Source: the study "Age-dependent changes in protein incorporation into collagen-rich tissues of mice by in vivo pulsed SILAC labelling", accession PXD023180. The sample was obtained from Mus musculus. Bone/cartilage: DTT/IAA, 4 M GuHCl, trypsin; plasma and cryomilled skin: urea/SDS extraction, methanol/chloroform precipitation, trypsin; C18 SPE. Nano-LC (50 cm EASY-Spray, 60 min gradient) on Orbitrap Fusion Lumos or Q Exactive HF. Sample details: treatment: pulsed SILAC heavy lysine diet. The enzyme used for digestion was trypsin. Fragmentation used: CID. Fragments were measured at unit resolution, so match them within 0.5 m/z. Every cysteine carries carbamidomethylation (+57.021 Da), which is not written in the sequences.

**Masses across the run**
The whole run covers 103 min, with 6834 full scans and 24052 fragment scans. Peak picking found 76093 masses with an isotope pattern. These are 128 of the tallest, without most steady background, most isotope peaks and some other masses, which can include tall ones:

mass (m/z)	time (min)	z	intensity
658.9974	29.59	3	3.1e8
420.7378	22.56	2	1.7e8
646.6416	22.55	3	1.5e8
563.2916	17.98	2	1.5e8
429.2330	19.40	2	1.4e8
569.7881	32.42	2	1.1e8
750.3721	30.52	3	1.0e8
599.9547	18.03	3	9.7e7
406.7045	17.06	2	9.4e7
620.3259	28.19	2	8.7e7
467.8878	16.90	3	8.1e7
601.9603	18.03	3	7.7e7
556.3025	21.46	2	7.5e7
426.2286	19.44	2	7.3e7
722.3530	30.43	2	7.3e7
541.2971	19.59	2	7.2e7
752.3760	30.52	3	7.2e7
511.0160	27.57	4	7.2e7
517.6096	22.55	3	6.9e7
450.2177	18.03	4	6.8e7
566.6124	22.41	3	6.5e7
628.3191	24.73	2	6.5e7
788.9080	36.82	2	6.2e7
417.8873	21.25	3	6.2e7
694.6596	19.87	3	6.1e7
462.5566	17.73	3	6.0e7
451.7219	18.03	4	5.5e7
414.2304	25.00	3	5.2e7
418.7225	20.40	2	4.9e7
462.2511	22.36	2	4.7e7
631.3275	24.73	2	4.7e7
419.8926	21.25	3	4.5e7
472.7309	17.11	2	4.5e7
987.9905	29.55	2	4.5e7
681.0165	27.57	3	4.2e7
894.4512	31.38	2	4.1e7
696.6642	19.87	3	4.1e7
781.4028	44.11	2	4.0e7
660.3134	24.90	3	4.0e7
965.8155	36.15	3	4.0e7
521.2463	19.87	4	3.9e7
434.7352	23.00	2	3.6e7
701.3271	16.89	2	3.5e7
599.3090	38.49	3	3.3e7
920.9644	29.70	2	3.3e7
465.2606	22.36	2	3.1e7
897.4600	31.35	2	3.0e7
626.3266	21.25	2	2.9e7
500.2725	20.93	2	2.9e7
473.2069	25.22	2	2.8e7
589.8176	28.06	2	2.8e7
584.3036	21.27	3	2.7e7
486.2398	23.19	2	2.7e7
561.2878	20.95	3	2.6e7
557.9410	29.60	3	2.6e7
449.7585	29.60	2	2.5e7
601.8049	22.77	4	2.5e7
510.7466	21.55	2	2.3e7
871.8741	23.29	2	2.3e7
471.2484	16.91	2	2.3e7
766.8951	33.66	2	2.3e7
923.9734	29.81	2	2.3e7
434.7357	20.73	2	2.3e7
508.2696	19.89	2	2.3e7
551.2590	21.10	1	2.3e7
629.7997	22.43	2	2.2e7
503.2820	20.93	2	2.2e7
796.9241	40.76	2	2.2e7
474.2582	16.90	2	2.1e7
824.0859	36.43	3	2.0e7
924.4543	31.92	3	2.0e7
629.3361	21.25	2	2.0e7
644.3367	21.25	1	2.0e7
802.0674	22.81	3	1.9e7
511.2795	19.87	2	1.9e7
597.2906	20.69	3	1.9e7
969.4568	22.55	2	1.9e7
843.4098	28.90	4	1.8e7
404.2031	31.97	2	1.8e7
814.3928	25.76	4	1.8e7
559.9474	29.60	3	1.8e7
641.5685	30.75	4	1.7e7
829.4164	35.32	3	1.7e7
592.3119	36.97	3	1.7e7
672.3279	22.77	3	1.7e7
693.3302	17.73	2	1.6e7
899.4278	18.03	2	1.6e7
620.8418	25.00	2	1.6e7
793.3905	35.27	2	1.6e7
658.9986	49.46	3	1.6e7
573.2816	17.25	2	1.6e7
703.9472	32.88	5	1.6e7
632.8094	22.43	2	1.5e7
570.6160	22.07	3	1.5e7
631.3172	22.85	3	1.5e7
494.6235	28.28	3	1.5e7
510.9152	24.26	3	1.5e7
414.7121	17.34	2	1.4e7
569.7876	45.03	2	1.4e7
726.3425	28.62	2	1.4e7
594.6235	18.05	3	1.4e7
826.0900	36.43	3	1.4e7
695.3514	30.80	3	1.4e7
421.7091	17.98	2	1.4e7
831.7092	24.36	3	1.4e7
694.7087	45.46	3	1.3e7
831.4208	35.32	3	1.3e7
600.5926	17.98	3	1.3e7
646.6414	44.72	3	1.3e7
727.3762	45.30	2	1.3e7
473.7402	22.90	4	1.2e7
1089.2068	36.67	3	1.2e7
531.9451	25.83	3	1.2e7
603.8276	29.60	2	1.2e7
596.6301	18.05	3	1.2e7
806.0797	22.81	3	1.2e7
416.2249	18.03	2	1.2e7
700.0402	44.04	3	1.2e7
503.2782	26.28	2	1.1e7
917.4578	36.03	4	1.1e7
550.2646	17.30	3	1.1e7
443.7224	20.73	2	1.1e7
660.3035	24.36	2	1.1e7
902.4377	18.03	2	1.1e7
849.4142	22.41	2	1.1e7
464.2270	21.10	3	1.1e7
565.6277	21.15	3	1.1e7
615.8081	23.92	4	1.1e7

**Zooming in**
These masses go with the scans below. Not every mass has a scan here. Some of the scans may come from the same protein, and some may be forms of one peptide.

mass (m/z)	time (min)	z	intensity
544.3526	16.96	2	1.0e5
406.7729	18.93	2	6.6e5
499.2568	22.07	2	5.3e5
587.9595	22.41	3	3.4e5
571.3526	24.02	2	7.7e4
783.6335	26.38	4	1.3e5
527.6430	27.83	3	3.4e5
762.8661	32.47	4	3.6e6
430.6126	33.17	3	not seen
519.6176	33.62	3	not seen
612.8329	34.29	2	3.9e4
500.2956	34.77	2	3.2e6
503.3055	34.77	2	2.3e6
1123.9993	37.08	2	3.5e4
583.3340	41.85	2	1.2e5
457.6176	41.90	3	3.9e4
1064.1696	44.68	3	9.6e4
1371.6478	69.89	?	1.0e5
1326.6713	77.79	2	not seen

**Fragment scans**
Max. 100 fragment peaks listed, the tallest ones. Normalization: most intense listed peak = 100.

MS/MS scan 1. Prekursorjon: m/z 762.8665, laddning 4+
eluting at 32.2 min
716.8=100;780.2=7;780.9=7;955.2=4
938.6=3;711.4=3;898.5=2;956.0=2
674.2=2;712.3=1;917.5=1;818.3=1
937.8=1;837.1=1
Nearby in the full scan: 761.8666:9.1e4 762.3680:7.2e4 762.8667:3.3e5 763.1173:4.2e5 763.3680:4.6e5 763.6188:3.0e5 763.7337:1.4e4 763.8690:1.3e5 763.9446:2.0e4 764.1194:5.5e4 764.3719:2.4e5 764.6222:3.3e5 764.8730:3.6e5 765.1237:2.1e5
Interpreted peaks: none
What it could be: no reliable match

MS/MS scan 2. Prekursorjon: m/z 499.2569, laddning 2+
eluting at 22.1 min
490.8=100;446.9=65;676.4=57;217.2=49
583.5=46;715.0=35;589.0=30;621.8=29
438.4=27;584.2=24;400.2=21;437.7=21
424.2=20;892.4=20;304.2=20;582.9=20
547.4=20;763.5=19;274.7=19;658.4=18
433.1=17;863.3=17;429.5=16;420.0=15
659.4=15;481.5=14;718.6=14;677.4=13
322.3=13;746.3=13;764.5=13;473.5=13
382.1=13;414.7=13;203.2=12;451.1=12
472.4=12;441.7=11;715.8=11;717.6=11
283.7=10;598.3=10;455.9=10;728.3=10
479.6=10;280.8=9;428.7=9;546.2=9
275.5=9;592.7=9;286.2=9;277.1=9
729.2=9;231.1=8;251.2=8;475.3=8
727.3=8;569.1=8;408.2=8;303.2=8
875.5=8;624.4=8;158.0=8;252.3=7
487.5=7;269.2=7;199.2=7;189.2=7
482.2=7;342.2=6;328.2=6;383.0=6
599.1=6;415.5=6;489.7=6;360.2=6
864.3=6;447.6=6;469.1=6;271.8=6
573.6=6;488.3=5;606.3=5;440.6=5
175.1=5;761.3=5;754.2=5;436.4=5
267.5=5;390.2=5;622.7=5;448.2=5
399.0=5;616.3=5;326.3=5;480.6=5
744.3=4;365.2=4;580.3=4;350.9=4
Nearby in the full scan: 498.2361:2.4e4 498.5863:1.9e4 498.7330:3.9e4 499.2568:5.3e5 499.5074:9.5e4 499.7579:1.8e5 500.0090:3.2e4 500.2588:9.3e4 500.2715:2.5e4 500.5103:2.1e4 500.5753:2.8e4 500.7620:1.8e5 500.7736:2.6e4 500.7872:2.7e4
Interpreted peaks: 251.2 (b2-H2O), 269.2 (b2), 382.1 (b3-H2O or b6++), 400.2 (b3), 446.9 (b7++), 451.1 (y4), 547.4 (b4), 580.3 (y5-H2O), 598.3 (y5), 658.4 (b5-H2O), 676.4 (b5), 677.4 (b5 iso1), 746.3 (b6-NH3), 763.5 (b6), 863.3 (y7), 864.3 (y7 iso1), 875.5 (b7-NH3), 892.4 (b7)
What it could be:
#1 K[Label:13C(6)]K[Label:13C(6)]MFESES - confident
From: Troponin I, fast skeletal muscle (Tnni2, P13412)

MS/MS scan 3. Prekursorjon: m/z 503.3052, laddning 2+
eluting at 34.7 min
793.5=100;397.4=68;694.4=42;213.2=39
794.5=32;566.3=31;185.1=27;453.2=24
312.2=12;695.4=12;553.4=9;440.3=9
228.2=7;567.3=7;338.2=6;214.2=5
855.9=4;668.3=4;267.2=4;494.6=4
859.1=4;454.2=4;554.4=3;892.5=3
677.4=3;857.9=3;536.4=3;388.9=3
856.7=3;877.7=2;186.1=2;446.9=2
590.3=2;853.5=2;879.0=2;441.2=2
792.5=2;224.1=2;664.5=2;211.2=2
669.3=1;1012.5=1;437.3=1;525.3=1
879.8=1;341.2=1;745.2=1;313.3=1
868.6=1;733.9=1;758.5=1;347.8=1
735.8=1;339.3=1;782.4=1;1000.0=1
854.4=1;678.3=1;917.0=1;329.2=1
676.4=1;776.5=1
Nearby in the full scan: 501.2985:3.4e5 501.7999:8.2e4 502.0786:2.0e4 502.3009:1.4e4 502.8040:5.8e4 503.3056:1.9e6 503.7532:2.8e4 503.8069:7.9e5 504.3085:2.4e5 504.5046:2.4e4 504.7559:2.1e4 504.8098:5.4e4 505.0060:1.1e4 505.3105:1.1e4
Interpreted peaks: 185.1 (a2), 213.2 (b2), 312.2 (b3), 338.2 (y3), 397.4 (y7++), 440.3 (b4), 441.2 (b4 iso1), 446.9 (y8++), 453.2 (y4), 454.2 (y4 iso1), 536.4 (b5-NH3), 553.4 (b5), 554.4 (b5 iso1), 566.3 (y5), 567.3 (y5 iso1), 668.3 (b6), 669.3 (b6 iso1), 677.4 (y6-NH3), 678.3 (y6-NH3 iso1), 694.4 (y6), 695.4 (y6 iso1), 793.5 (y7), 794.5 (y7 iso1), 892.5 (y8)
What it could be:
#1 LVVQIDNAK[Label:13C(6)] - confident
From: Keratin, type I cuticular Ha1 (Krt31, Q61765) (or a close relative)

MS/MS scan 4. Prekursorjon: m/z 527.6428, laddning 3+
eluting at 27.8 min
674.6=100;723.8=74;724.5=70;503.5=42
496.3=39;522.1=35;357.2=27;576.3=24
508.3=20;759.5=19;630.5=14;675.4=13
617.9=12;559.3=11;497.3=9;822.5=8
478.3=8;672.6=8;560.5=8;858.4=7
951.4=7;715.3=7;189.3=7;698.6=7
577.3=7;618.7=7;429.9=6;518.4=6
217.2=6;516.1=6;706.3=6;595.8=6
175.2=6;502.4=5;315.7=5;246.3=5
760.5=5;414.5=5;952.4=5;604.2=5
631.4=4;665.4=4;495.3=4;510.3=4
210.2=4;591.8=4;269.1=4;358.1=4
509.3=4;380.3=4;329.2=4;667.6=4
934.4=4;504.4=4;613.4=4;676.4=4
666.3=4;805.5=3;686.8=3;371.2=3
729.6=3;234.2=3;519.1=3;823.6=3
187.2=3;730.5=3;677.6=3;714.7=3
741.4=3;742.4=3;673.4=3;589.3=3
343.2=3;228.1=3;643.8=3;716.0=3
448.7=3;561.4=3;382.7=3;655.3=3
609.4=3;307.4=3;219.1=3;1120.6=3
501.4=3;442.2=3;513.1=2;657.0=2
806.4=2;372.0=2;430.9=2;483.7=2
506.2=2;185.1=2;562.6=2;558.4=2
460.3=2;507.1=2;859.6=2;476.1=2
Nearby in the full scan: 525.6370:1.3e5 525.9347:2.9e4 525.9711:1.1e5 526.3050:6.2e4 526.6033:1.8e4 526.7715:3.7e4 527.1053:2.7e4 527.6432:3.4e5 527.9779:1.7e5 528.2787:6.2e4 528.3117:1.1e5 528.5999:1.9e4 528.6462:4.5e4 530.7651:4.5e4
Interpreted peaks: 210.2 (y2), 217.2 (b2-NH3), 234.2 (b2), 478.3 (y5-H2O), 496.3 (y5), 497.3 (y5 iso1), 503.5 (y9++), 558.4 (b5-H2O), 559.3 (b5-NH3), 576.3 (b5), 577.3 (b5 iso1), 617.9 (y11++), 630.5 (y6), 631.4 (y6 iso1), 674.6 (y12++), 723.8 (y13++), 759.5 (y7), 760.5 (y7 iso1), 822.5 (b7), 823.6 (b7 iso1), 1120.6 (y10)
What it could be:
#1 K[Label:13C(6)]VINDFVEK[Label:13C(6)]GTQGK[Label:13C(6)] - confident
From: Alpha-1-antitrypsin 1-5 (Serpina1e, Q00898) (or a close relative)

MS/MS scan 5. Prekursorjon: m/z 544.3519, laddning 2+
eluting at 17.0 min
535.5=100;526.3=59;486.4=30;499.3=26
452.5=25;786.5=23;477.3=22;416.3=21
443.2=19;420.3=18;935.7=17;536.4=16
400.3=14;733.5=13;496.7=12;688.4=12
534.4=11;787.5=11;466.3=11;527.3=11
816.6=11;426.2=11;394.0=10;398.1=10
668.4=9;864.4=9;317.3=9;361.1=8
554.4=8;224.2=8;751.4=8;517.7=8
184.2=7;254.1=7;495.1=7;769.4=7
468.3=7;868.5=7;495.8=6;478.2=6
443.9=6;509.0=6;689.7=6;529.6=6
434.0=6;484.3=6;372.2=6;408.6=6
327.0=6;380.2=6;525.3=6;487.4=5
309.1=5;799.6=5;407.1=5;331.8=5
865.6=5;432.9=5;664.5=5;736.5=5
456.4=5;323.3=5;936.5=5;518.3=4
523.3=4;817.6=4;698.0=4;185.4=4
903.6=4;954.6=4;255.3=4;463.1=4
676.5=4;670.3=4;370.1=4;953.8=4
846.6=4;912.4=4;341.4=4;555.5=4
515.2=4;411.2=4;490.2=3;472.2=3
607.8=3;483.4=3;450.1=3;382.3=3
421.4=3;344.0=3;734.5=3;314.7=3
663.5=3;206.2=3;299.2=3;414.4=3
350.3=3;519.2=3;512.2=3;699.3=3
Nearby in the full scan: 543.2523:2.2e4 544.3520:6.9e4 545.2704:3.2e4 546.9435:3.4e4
Interpreted peaks: 224.2 (y2), 254.1 (b3-H2O), 323.3 (y3), 372.2 (a4), 382.3 (b4-H2O), 400.3 (b4), 420.3 (y4), 421.4 (y4 iso1), 452.5 (y8++), 534.4 (b5), 535.5 (parent-H2O++), 554.4 (y5), 555.5 (y5 iso1), 668.4 (b6), 688.4 (y6), 816.6 (y7), 817.6 (y7 iso1), 846.6 (b8-H2O), 864.4 (b8), 865.6 (b8 iso1), 903.6 (y8), 935.7 (b9)
What it could be:
#1 SPSQK[Label:13C(6)]K[Label:13C(6)]PVAK[Label:13C(6)] - confident
From: Core histone macro-H2A.1 (Macroh2a1, Q9QZQ8)

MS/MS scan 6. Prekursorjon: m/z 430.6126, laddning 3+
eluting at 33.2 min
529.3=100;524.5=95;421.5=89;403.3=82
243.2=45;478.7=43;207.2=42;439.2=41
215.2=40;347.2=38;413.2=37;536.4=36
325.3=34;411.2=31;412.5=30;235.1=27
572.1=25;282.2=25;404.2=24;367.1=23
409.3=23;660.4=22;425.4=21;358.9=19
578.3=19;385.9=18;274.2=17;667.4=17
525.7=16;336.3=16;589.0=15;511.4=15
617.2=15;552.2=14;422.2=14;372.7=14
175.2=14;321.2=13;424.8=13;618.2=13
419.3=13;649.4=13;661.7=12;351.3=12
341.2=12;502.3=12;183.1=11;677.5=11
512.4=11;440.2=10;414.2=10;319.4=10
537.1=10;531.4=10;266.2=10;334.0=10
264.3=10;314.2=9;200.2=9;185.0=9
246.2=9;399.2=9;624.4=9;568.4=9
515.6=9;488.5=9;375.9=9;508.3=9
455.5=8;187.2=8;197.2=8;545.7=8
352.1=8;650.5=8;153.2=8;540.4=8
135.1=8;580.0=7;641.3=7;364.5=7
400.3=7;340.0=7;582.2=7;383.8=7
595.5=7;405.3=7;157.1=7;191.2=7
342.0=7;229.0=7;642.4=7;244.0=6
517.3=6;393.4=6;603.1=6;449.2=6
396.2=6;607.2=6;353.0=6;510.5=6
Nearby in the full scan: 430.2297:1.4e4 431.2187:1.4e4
Interpreted peaks: 153.2 (y1), 215.2 (a2), 243.2 (b2), 314.2 (b3), 321.2 (b6++), 325.3 (y6++), 375.9 (y7++), 409.3 (b4-H2O or b8-H2O++), 455.5 (y4), 502.3 (b10++), 524.5 (y10++), 540.4 (b5), 552.2 (y5), 589.0 (y11++), 641.3 (b6), 649.4 (y6)
What it could be:
#1 LEAIITPPPAK[Label:13C(6)]K[Label:13C(6)] - confident
From: Core histone macro-H2A.1 (Macroh2a1, Q9QZQ8)

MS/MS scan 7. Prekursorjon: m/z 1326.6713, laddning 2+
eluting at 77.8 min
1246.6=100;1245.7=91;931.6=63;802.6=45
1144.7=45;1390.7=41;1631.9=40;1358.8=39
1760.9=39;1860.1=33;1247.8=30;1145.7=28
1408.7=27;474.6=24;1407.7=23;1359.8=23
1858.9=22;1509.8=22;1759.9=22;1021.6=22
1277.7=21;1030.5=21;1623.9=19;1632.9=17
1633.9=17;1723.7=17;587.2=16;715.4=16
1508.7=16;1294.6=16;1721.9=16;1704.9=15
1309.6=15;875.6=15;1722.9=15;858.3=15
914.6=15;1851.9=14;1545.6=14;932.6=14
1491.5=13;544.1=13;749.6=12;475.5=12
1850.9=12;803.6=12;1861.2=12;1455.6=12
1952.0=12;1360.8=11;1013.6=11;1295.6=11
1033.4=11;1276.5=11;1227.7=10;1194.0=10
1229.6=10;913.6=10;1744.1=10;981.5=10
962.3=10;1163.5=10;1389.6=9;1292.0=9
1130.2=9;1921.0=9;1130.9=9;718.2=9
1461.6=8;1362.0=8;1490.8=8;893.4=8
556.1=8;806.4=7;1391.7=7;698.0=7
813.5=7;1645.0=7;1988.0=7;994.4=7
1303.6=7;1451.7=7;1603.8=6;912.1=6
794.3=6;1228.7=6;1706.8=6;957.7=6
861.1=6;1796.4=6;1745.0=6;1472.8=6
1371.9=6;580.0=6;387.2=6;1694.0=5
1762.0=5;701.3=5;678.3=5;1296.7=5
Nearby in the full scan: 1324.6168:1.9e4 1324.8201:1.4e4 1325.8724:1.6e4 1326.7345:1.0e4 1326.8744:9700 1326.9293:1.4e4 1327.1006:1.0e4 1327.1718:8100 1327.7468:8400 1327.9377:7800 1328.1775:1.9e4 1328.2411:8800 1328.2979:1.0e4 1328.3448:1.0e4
Interpreted peaks: 715.4 (y6), 794.3 (b7), 802.6 (y7), 803.6 (y7 iso1), 875.6 (b8-H2O), 893.4 (b8), 913.6 (y8-H2O), 931.6 (y8), 932.6 (y8 iso1), 1013.6 (y9-NH3), 1021.6 (b9), 1030.5 (y9), 1144.7 (y10), 1145.7 (y10 iso1), 1163.5 (b10-H2O), 1227.7 (y11-H2O), 1245.7 (y11), 1277.7 (b11-NH3), 1294.6 (b11), 1295.6 (b11 iso1), 1358.8 (y12), 1359.8 (y12 iso1), 1389.6 (b12-H2O), 1390.7 (b12-NH3), 1391.7 (b12-NH3 iso1), 1407.7 (b12), 1490.8 (b13-H2O), 1508.7 (b13), 1631.9 (y14), 1632.9 (y14 iso1), 1694.0 (a15), 1704.9 (b15-NH3), 1721.9 (b15), 1722.9 (b15 iso1), 1759.9 (y15), 1850.9 (b16), 1851.9 (b16 iso1), 1858.9 (y16), 1921.0 (b17-NH3)
What it could be:
#1 YSSQLSQVQCLITNVESQLGEIR - confident
From: Keratin, type I cuticular Ha1 (Krt31, Q61765) (or a close relative)

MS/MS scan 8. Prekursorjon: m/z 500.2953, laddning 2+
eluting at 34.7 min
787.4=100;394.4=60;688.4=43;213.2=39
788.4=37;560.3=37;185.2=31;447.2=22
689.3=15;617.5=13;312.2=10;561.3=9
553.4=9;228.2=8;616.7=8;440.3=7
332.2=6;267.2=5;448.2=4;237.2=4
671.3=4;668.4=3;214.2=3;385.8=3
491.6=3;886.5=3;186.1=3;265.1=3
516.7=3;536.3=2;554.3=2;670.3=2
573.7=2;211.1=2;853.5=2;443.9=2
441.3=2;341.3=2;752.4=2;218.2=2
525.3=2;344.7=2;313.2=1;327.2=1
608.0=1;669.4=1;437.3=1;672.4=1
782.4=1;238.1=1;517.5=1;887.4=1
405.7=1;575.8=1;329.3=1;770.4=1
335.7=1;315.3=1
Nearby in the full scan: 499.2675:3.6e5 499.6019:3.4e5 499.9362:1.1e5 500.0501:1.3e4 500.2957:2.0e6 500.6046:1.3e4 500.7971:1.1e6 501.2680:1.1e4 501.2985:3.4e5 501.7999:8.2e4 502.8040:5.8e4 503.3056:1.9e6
Against scan 3, this peptide measures about 6.02 Da lighter. Shared peaks include that scan's b2, b3, b4, b5 and b6. Moved by the same mass: that scan's y3 to 332.2, y4 to 447.2, y5 to 560.3, y6 to 688.4, y7 to 787.4.
Interpreted peaks: 185.2 (a2), 213.2 (b2), 312.2 (b3), 332.2 (y3), 394.4 (y7++), 440.3 (b4), 441.3 (b4 iso1), 447.2 (y4), 448.2 (y4 iso1), 536.3 (b5-NH3), 553.4 (b5), 554.3 (b5 iso1), 560.3 (y5), 561.3 (y5 iso1), 668.4 (b6), 669.4 (b6 iso1), 671.3 (y6-NH3), 672.4 (y6-NH3 iso1), 688.4 (y6), 689.3 (y6 iso1), 787.4 (y7), 788.4 (y7 iso1), 886.5 (y8), 887.4 (y8 iso1)
What it could be:
#1 LVVQIDNAK - confident
From: Keratin, type I cuticular Ha1 (Krt31, Q61765) (or a close relative)

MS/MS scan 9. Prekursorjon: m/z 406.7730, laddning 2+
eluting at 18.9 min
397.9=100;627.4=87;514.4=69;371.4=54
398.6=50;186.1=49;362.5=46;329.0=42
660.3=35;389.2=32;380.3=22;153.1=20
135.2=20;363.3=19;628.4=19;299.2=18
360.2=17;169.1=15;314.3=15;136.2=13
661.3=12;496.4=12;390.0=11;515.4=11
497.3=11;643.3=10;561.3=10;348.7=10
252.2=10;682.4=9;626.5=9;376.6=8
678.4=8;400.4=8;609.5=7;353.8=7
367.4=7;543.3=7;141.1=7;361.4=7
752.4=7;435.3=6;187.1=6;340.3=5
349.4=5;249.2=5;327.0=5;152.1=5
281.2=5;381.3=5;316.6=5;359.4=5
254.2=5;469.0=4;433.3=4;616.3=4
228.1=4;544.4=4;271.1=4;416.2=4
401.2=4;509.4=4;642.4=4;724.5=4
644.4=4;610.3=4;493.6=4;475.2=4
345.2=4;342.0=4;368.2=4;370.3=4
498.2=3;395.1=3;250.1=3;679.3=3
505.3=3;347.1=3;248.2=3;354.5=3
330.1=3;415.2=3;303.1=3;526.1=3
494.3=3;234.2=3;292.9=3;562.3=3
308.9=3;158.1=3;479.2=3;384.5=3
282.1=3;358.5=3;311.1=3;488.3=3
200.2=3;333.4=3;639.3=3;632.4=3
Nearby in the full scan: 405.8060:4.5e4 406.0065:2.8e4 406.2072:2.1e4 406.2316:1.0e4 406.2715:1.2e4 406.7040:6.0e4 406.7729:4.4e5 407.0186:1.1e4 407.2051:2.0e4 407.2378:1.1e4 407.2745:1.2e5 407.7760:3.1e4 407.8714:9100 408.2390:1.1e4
Interpreted peaks: 135.2 (y1-H2O), 153.1 (y1), 158.1 (a2), 169.1 (b2-NH3), 186.1 (b2), 252.2 (y2), 271.1 (a3), 281.2 (b3-H2O), 299.2 (b3), 314.3 (y5++), 371.4 (y6++), 380.3 (y3), 381.3 (y3 iso1), 397.9 (parent-H2O++), 416.2 (b4-NH3), 433.3 (b4), 496.4 (y4-H2O), 514.4 (y4), 515.4 (y4 iso1), 543.3 (b5-H2O), 561.3 (b5), 562.3 (b5 iso1), 627.4 (y5), 628.4 (y5 iso1), 642.4 (b6-H2O), 643.3 (b6-NH3), 644.4 (b6-NH3 iso1), 660.3 (b6), 661.3 (b6 iso1), 724.5 (y6-NH3)
What it could be:
#1 ANLK[Label:13C(6)]QVK[Label:13C(6)] - confident
From: Troponin I, fast skeletal muscle (Tnni2, P13412)

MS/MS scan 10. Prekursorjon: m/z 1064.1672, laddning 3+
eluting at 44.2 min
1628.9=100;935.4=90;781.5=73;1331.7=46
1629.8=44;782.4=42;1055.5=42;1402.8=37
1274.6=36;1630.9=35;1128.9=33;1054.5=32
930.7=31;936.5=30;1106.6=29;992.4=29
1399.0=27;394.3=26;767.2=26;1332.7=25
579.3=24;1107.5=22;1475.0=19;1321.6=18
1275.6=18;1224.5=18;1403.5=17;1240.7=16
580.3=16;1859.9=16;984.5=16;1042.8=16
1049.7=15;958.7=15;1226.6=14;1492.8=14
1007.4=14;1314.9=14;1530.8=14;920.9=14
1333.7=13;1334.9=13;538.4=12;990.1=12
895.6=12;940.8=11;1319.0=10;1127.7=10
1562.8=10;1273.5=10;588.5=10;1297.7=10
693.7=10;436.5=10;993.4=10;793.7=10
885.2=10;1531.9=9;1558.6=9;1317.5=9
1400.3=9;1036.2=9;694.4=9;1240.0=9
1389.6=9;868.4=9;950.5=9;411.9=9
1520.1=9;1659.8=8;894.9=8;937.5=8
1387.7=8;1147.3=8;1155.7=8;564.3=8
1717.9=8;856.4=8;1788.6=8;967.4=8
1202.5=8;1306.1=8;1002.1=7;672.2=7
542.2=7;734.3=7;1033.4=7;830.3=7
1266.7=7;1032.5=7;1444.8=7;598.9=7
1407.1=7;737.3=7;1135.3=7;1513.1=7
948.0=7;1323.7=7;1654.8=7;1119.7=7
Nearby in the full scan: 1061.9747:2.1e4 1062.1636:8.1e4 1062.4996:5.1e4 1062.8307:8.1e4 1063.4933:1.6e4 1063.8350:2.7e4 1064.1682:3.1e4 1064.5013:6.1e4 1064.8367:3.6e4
Interpreted peaks: none
What it could be: none found

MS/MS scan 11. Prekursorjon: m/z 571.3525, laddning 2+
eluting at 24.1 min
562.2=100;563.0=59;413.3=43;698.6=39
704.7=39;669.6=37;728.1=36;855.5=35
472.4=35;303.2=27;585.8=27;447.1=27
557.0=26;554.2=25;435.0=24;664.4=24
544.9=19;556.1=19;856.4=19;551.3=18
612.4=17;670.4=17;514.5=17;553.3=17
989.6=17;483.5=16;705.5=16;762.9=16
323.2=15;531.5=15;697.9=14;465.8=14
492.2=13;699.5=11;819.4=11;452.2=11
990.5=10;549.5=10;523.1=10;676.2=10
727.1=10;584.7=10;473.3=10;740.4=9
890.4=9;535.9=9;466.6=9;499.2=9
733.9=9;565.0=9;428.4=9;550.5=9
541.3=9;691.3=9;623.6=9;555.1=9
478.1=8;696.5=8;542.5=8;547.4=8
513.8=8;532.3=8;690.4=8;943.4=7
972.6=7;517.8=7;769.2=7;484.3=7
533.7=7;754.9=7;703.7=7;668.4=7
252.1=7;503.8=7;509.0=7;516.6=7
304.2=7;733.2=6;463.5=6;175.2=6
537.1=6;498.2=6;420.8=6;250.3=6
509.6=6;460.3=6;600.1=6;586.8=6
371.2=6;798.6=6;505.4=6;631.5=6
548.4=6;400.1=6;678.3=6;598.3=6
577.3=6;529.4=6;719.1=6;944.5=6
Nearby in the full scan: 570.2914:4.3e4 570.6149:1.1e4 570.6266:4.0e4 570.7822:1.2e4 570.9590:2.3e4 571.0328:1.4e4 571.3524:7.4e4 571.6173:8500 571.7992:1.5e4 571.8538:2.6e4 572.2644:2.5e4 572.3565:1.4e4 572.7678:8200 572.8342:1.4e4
Interpreted peaks: 252.1 (y2), 323.2 (y3), 428.4 (y8++), 452.2 (y4), 460.3 (b5-H2O), 478.1 (b5), 551.3 (y5), 562.2 (parent-H2O++), 664.4 (y6), 690.4 (b7), 798.6 (y7), 819.4 (b8), 855.5 (y8), 856.4 (y8 iso1), 890.4 (b9), 972.6 (b10-NH3), 989.6 (b10), 990.5 (b10 iso1)
What it could be:
#1 GTQGK[Label:13C(6)]IVEAVK[Label:13C(6)] - confident
From: Alpha-1-antitrypsin 1-5 (Serpina1e, Q00898) (or a close relative)

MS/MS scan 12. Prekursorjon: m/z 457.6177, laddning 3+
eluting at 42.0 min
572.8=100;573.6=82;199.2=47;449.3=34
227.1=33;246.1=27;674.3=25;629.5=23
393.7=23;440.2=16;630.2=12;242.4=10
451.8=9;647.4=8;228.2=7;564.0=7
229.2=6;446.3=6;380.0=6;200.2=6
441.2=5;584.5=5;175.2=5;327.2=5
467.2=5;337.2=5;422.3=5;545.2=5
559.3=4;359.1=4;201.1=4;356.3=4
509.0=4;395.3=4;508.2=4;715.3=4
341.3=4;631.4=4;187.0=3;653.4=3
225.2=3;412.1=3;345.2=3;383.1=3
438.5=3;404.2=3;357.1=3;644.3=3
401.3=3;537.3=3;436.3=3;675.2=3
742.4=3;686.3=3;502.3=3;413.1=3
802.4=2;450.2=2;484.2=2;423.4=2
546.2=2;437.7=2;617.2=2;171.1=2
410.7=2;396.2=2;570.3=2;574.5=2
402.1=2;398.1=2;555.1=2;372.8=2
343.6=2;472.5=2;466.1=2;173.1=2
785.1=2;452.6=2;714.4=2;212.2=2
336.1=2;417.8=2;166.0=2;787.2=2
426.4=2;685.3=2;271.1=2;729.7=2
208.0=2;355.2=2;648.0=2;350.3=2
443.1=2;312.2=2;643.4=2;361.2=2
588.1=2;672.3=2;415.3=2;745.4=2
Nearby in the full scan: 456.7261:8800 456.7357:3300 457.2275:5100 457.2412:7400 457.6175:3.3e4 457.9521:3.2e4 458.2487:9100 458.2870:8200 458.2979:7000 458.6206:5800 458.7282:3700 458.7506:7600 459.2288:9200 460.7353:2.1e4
Interpreted peaks: 175.2 (y1), 199.2 (a2), 227.1 (b2), 356.3 (b3), 393.7 (y7++), 440.2 (b4-NH3), 441.2 (b4-NH3 iso1), 446.3 (y4), 451.8 (parent-H2O+++), 572.8 (y11++), 629.5 (y12++)
What it could be:
#1 LLETAGIKVSALR - confident
From: Collagen alpha-1(VII) chain (Col7a1, Q63870)

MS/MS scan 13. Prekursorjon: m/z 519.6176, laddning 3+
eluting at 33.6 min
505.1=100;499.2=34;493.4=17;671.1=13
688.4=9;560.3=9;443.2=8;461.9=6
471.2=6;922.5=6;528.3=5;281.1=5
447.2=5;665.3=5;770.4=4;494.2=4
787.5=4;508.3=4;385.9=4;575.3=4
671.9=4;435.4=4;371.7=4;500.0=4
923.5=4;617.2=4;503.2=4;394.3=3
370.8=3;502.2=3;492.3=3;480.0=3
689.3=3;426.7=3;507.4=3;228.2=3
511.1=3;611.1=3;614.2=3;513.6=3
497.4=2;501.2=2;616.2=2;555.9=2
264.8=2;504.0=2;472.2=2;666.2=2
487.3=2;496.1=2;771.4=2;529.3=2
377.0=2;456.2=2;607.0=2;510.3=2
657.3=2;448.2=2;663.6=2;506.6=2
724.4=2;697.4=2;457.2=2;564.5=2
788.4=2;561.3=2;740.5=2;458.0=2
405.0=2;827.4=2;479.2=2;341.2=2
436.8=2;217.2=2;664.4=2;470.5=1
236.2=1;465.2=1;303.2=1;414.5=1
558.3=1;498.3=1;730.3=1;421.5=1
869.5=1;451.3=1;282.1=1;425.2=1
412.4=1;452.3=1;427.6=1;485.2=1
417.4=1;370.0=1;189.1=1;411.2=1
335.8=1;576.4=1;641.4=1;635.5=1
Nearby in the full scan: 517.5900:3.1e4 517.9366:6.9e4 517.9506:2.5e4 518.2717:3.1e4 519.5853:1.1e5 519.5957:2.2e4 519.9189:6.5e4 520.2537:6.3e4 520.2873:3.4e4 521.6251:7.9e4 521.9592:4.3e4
Compared with scan 8, the neutral mass is about 557.25 Da heavier. Recurring here: scan 8's y4, y5, y6, y7 and y7++. Shifted by that mass: scan 8's b2 to 770.4 (b7 here).
Interpreted peaks: 394.3 (y7++), 447.2 (y4), 448.2 (y4 iso1), 499.2 (b9++), 555.9 (b10++), 560.3 (y5), 561.3 (y5 iso1), 671.1 (y12++), 688.4 (y6), 689.3 (y6 iso1), 770.4 (b7), 771.4 (b7 iso1), 787.5 (y7), 788.4 (y7 iso1)
What it could be:
#1 SENARLVVQIDNAK - confident
From: Keratin, type I cuticular Ha1 (Krt31, Q61765) (or a close relative)

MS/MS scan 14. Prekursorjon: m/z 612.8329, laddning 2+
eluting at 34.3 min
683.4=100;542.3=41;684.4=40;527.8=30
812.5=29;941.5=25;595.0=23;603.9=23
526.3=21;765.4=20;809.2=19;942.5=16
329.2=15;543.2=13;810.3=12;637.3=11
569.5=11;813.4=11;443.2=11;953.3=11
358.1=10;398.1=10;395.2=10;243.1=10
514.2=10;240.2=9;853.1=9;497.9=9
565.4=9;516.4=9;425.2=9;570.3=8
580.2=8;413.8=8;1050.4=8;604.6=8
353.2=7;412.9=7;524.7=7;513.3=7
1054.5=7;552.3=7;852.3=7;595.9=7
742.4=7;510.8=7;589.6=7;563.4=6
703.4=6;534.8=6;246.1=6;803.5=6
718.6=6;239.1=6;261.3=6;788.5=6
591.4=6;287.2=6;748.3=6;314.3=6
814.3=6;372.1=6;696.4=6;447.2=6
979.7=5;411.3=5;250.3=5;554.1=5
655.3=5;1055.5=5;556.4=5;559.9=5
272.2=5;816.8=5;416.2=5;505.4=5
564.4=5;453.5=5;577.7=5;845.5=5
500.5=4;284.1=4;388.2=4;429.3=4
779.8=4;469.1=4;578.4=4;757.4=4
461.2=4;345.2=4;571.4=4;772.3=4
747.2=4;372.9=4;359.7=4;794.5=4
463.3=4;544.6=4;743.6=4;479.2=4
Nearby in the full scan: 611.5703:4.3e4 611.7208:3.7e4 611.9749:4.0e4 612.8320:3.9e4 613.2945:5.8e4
Interpreted peaks: 246.1 (y2), 284.1 (b3), 395.2 (b4-H2O), 416.2 (y4), 513.3 (y5), 514.2 (a5), 527.8 (y10++), 542.3 (b5), 543.2 (b5 iso1), 570.3 (y6), 571.4 (y6 iso1), 603.9 (parent-H2O++), 637.3 (b6-H2O), 655.3 (b6), 683.4 (y7), 684.4 (y7 iso1), 794.5 (y8-H2O), 812.5 (y8), 813.4 (y8 iso1), 941.5 (y9), 942.5 (y9 iso1), 1054.5 (y10), 1055.5 (y10 iso1)
What it could be:
#1 VAIEEP[Oxidation]GPGLAR - leaning
From: Collagen alpha-1(VII) chain (Col7a1, Q63870), if the peptide is right

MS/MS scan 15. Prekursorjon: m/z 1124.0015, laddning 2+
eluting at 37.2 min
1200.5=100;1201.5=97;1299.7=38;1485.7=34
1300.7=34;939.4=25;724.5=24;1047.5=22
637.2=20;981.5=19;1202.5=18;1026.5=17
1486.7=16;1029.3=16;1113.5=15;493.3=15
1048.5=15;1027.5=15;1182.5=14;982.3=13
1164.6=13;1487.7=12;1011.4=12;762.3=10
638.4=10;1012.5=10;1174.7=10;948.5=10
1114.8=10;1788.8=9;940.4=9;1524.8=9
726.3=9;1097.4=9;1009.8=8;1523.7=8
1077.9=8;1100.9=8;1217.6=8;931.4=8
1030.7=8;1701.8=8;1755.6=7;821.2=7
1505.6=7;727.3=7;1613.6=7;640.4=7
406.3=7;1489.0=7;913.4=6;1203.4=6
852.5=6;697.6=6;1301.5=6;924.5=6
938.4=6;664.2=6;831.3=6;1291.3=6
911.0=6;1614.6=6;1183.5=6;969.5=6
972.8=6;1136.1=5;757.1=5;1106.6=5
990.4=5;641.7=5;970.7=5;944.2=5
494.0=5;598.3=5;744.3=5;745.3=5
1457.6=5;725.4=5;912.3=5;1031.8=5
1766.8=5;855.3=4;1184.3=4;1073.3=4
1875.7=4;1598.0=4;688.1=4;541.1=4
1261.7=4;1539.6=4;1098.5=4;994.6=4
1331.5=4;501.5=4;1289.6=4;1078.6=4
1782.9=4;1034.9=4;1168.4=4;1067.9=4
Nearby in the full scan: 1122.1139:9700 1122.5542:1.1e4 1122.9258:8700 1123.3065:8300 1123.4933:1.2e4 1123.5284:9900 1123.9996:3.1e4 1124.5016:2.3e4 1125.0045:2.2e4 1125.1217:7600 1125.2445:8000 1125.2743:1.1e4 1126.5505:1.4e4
Interpreted peaks: 406.3 (y4), 493.3 (y5), 637.2 (y7), 638.4 (y7 iso1), 724.5 (y8), 725.4 (y8 iso1), 744.3 (b7-H2O), 762.3 (b7), 852.5 (y9), 931.4 (b8-NH3), 939.4 (y10), 940.4 (y10 iso1), 948.5 (b8), 981.5 (y20++), 1026.5 (y11), 1047.5 (b9), 1048.5 (b9 iso1), 1106.6 (a10), 1113.5 (y12), 1182.5 (y13-H2O), 1200.5 (y13), 1299.7 (y14), 1300.7 (y14 iso1), 1485.7 (y15), 1486.7 (y15 iso1), 1523.7 (b14), 1524.8 (b14 iso1)
What it could be:
#1 WVSSSSQWVSSSSQSGSSGSSR - confident
From: Corneodesmosin (Cdsn, Q7TPC1)

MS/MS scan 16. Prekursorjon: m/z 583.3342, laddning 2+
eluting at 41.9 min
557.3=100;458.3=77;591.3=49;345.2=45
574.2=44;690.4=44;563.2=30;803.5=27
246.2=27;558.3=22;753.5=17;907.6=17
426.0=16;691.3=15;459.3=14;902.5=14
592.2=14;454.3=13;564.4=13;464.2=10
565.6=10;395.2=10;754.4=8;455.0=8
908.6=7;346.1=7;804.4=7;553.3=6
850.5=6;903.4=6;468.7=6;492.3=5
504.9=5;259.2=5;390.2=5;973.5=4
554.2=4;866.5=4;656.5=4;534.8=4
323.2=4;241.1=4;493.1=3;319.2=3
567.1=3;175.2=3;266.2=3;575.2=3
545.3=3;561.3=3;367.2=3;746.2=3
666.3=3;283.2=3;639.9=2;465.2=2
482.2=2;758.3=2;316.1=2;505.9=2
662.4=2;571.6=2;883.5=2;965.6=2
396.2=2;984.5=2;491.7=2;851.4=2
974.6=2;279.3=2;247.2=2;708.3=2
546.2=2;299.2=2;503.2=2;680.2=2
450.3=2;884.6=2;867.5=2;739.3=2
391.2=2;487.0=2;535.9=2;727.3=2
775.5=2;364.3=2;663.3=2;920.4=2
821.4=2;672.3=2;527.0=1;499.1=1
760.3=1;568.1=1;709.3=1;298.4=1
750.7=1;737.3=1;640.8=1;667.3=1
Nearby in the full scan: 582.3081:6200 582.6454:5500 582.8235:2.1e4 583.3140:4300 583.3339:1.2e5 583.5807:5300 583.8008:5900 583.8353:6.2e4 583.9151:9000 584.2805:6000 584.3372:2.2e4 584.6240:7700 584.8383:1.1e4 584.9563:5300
Interpreted peaks: 175.2 (y1), 241.1 (b2-H2O), 246.2 (y2), 259.2 (b2), 316.1 (b3), 345.2 (y3), 395.2 (b4-H2O), 426.0 (y8++), 454.3 (y9++), 458.3 (y4), 459.3 (y4 iso1), 482.2 (a5), 557.3 (y5), 558.3 (y5 iso1), 574.2 (parent-H2O++), 591.3 (b6-H2O), 592.2 (b6-H2O iso1), 656.5 (y6), 690.4 (b7-H2O), 691.3 (b7-H2O iso1), 753.5 (y7), 754.4 (y7 iso1), 803.5 (b8-H2O), 804.4 (b8-H2O iso1), 850.5 (y8), 851.4 (y8 iso1), 902.5 (b9-H2O), 903.4 (b9-H2O iso1), 907.6 (y9), 908.6 (y9 iso1), 973.5 (b10-H2O), 974.6 (b10-H2O iso1)
What it could be:
#1 EEGPPVVIVAR - confident
From: Collagen alpha-1(VII) chain (Col7a1, Q63870)

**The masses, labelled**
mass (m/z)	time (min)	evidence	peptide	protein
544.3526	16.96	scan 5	SPSQK[Label:13C(6)]K[Label:13C(6)]PVAK[Label:13C(6)]	Macroh2a1
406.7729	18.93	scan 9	ANLK[Label:13C(6)]QVK[Label:13C(6)]	Tnni2
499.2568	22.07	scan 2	K[Label:13C(6)]K[Label:13C(6)]MFESES	Tnni2
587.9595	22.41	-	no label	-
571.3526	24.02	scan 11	GTQGK[Label:13C(6)]IVEAVK[Label:13C(6)]	Serpina1e (or a close relative)
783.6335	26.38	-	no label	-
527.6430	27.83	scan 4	K[Label:13C(6)]VINDFVEK[Label:13C(6)]GTQGK[Label:13C(6)]	Serpina1e (or a close relative)
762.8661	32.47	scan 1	no label	-
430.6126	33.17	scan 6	LEAIITPPPAK[Label:13C(6)]K[Label:13C(6)]	Macroh2a1
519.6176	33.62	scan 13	SENARLVVQIDNAK	Krt31 (or a close relative)
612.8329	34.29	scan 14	VAIEEP[Oxidation]GPGLAR (uncertain)	Col7a1, if the peptide is right
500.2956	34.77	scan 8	LVVQIDNAK	Krt31 (or a close relative)
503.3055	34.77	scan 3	LVVQIDNAK[Label:13C(6)]	Krt31 (or a close relative)
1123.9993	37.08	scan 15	WVSSSSQWVSSSSQSGSSGSSR	Cdsn
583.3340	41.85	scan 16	EEGPPVVIVAR	Col7a1
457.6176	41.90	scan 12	LLETAGIKVSALR	Col7a1
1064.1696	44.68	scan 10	no label	-
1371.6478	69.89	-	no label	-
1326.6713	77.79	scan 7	YSSQLSQVQCLITNVESQLGEIR	Krt31 (or a close relative)

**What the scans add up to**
- Scans 2 and 9: 2 peptides of Troponin I, fast skeletal muscle (Tnni2, P13412). These scans cover residues 139-145 and 175-182 of its 182 residues.
- Scans 3, 7, 8 and 13: 3 peptides of Keratin, type I cuticular Ha1 (Krt31, Q61765). These scans cover residues 122-135 and 307-329 of its 416 residues. Each could also come from a close relative.
- Scans 4 and 11: 2 peptides of Alpha-1-antitrypsin 1-5 (Serpina1e, Q00898). These scans cover residues 173-192 of its 413 residues. Each could also come from a close relative.
- Scans 5 and 6: 2 peptides of Core histone macro-H2A.1 (Macroh2a1, Q9QZQ8). These scans cover residues 124-135 and 138-147 of its 369 residues.
- Scans 12 and 16: 2 peptides of Collagen alpha-1(VII) chain (Col7a1, Q63870). These scans cover residues 673-683 and 1939-1951 of its 2944 residues. Scan 14 may belong here too.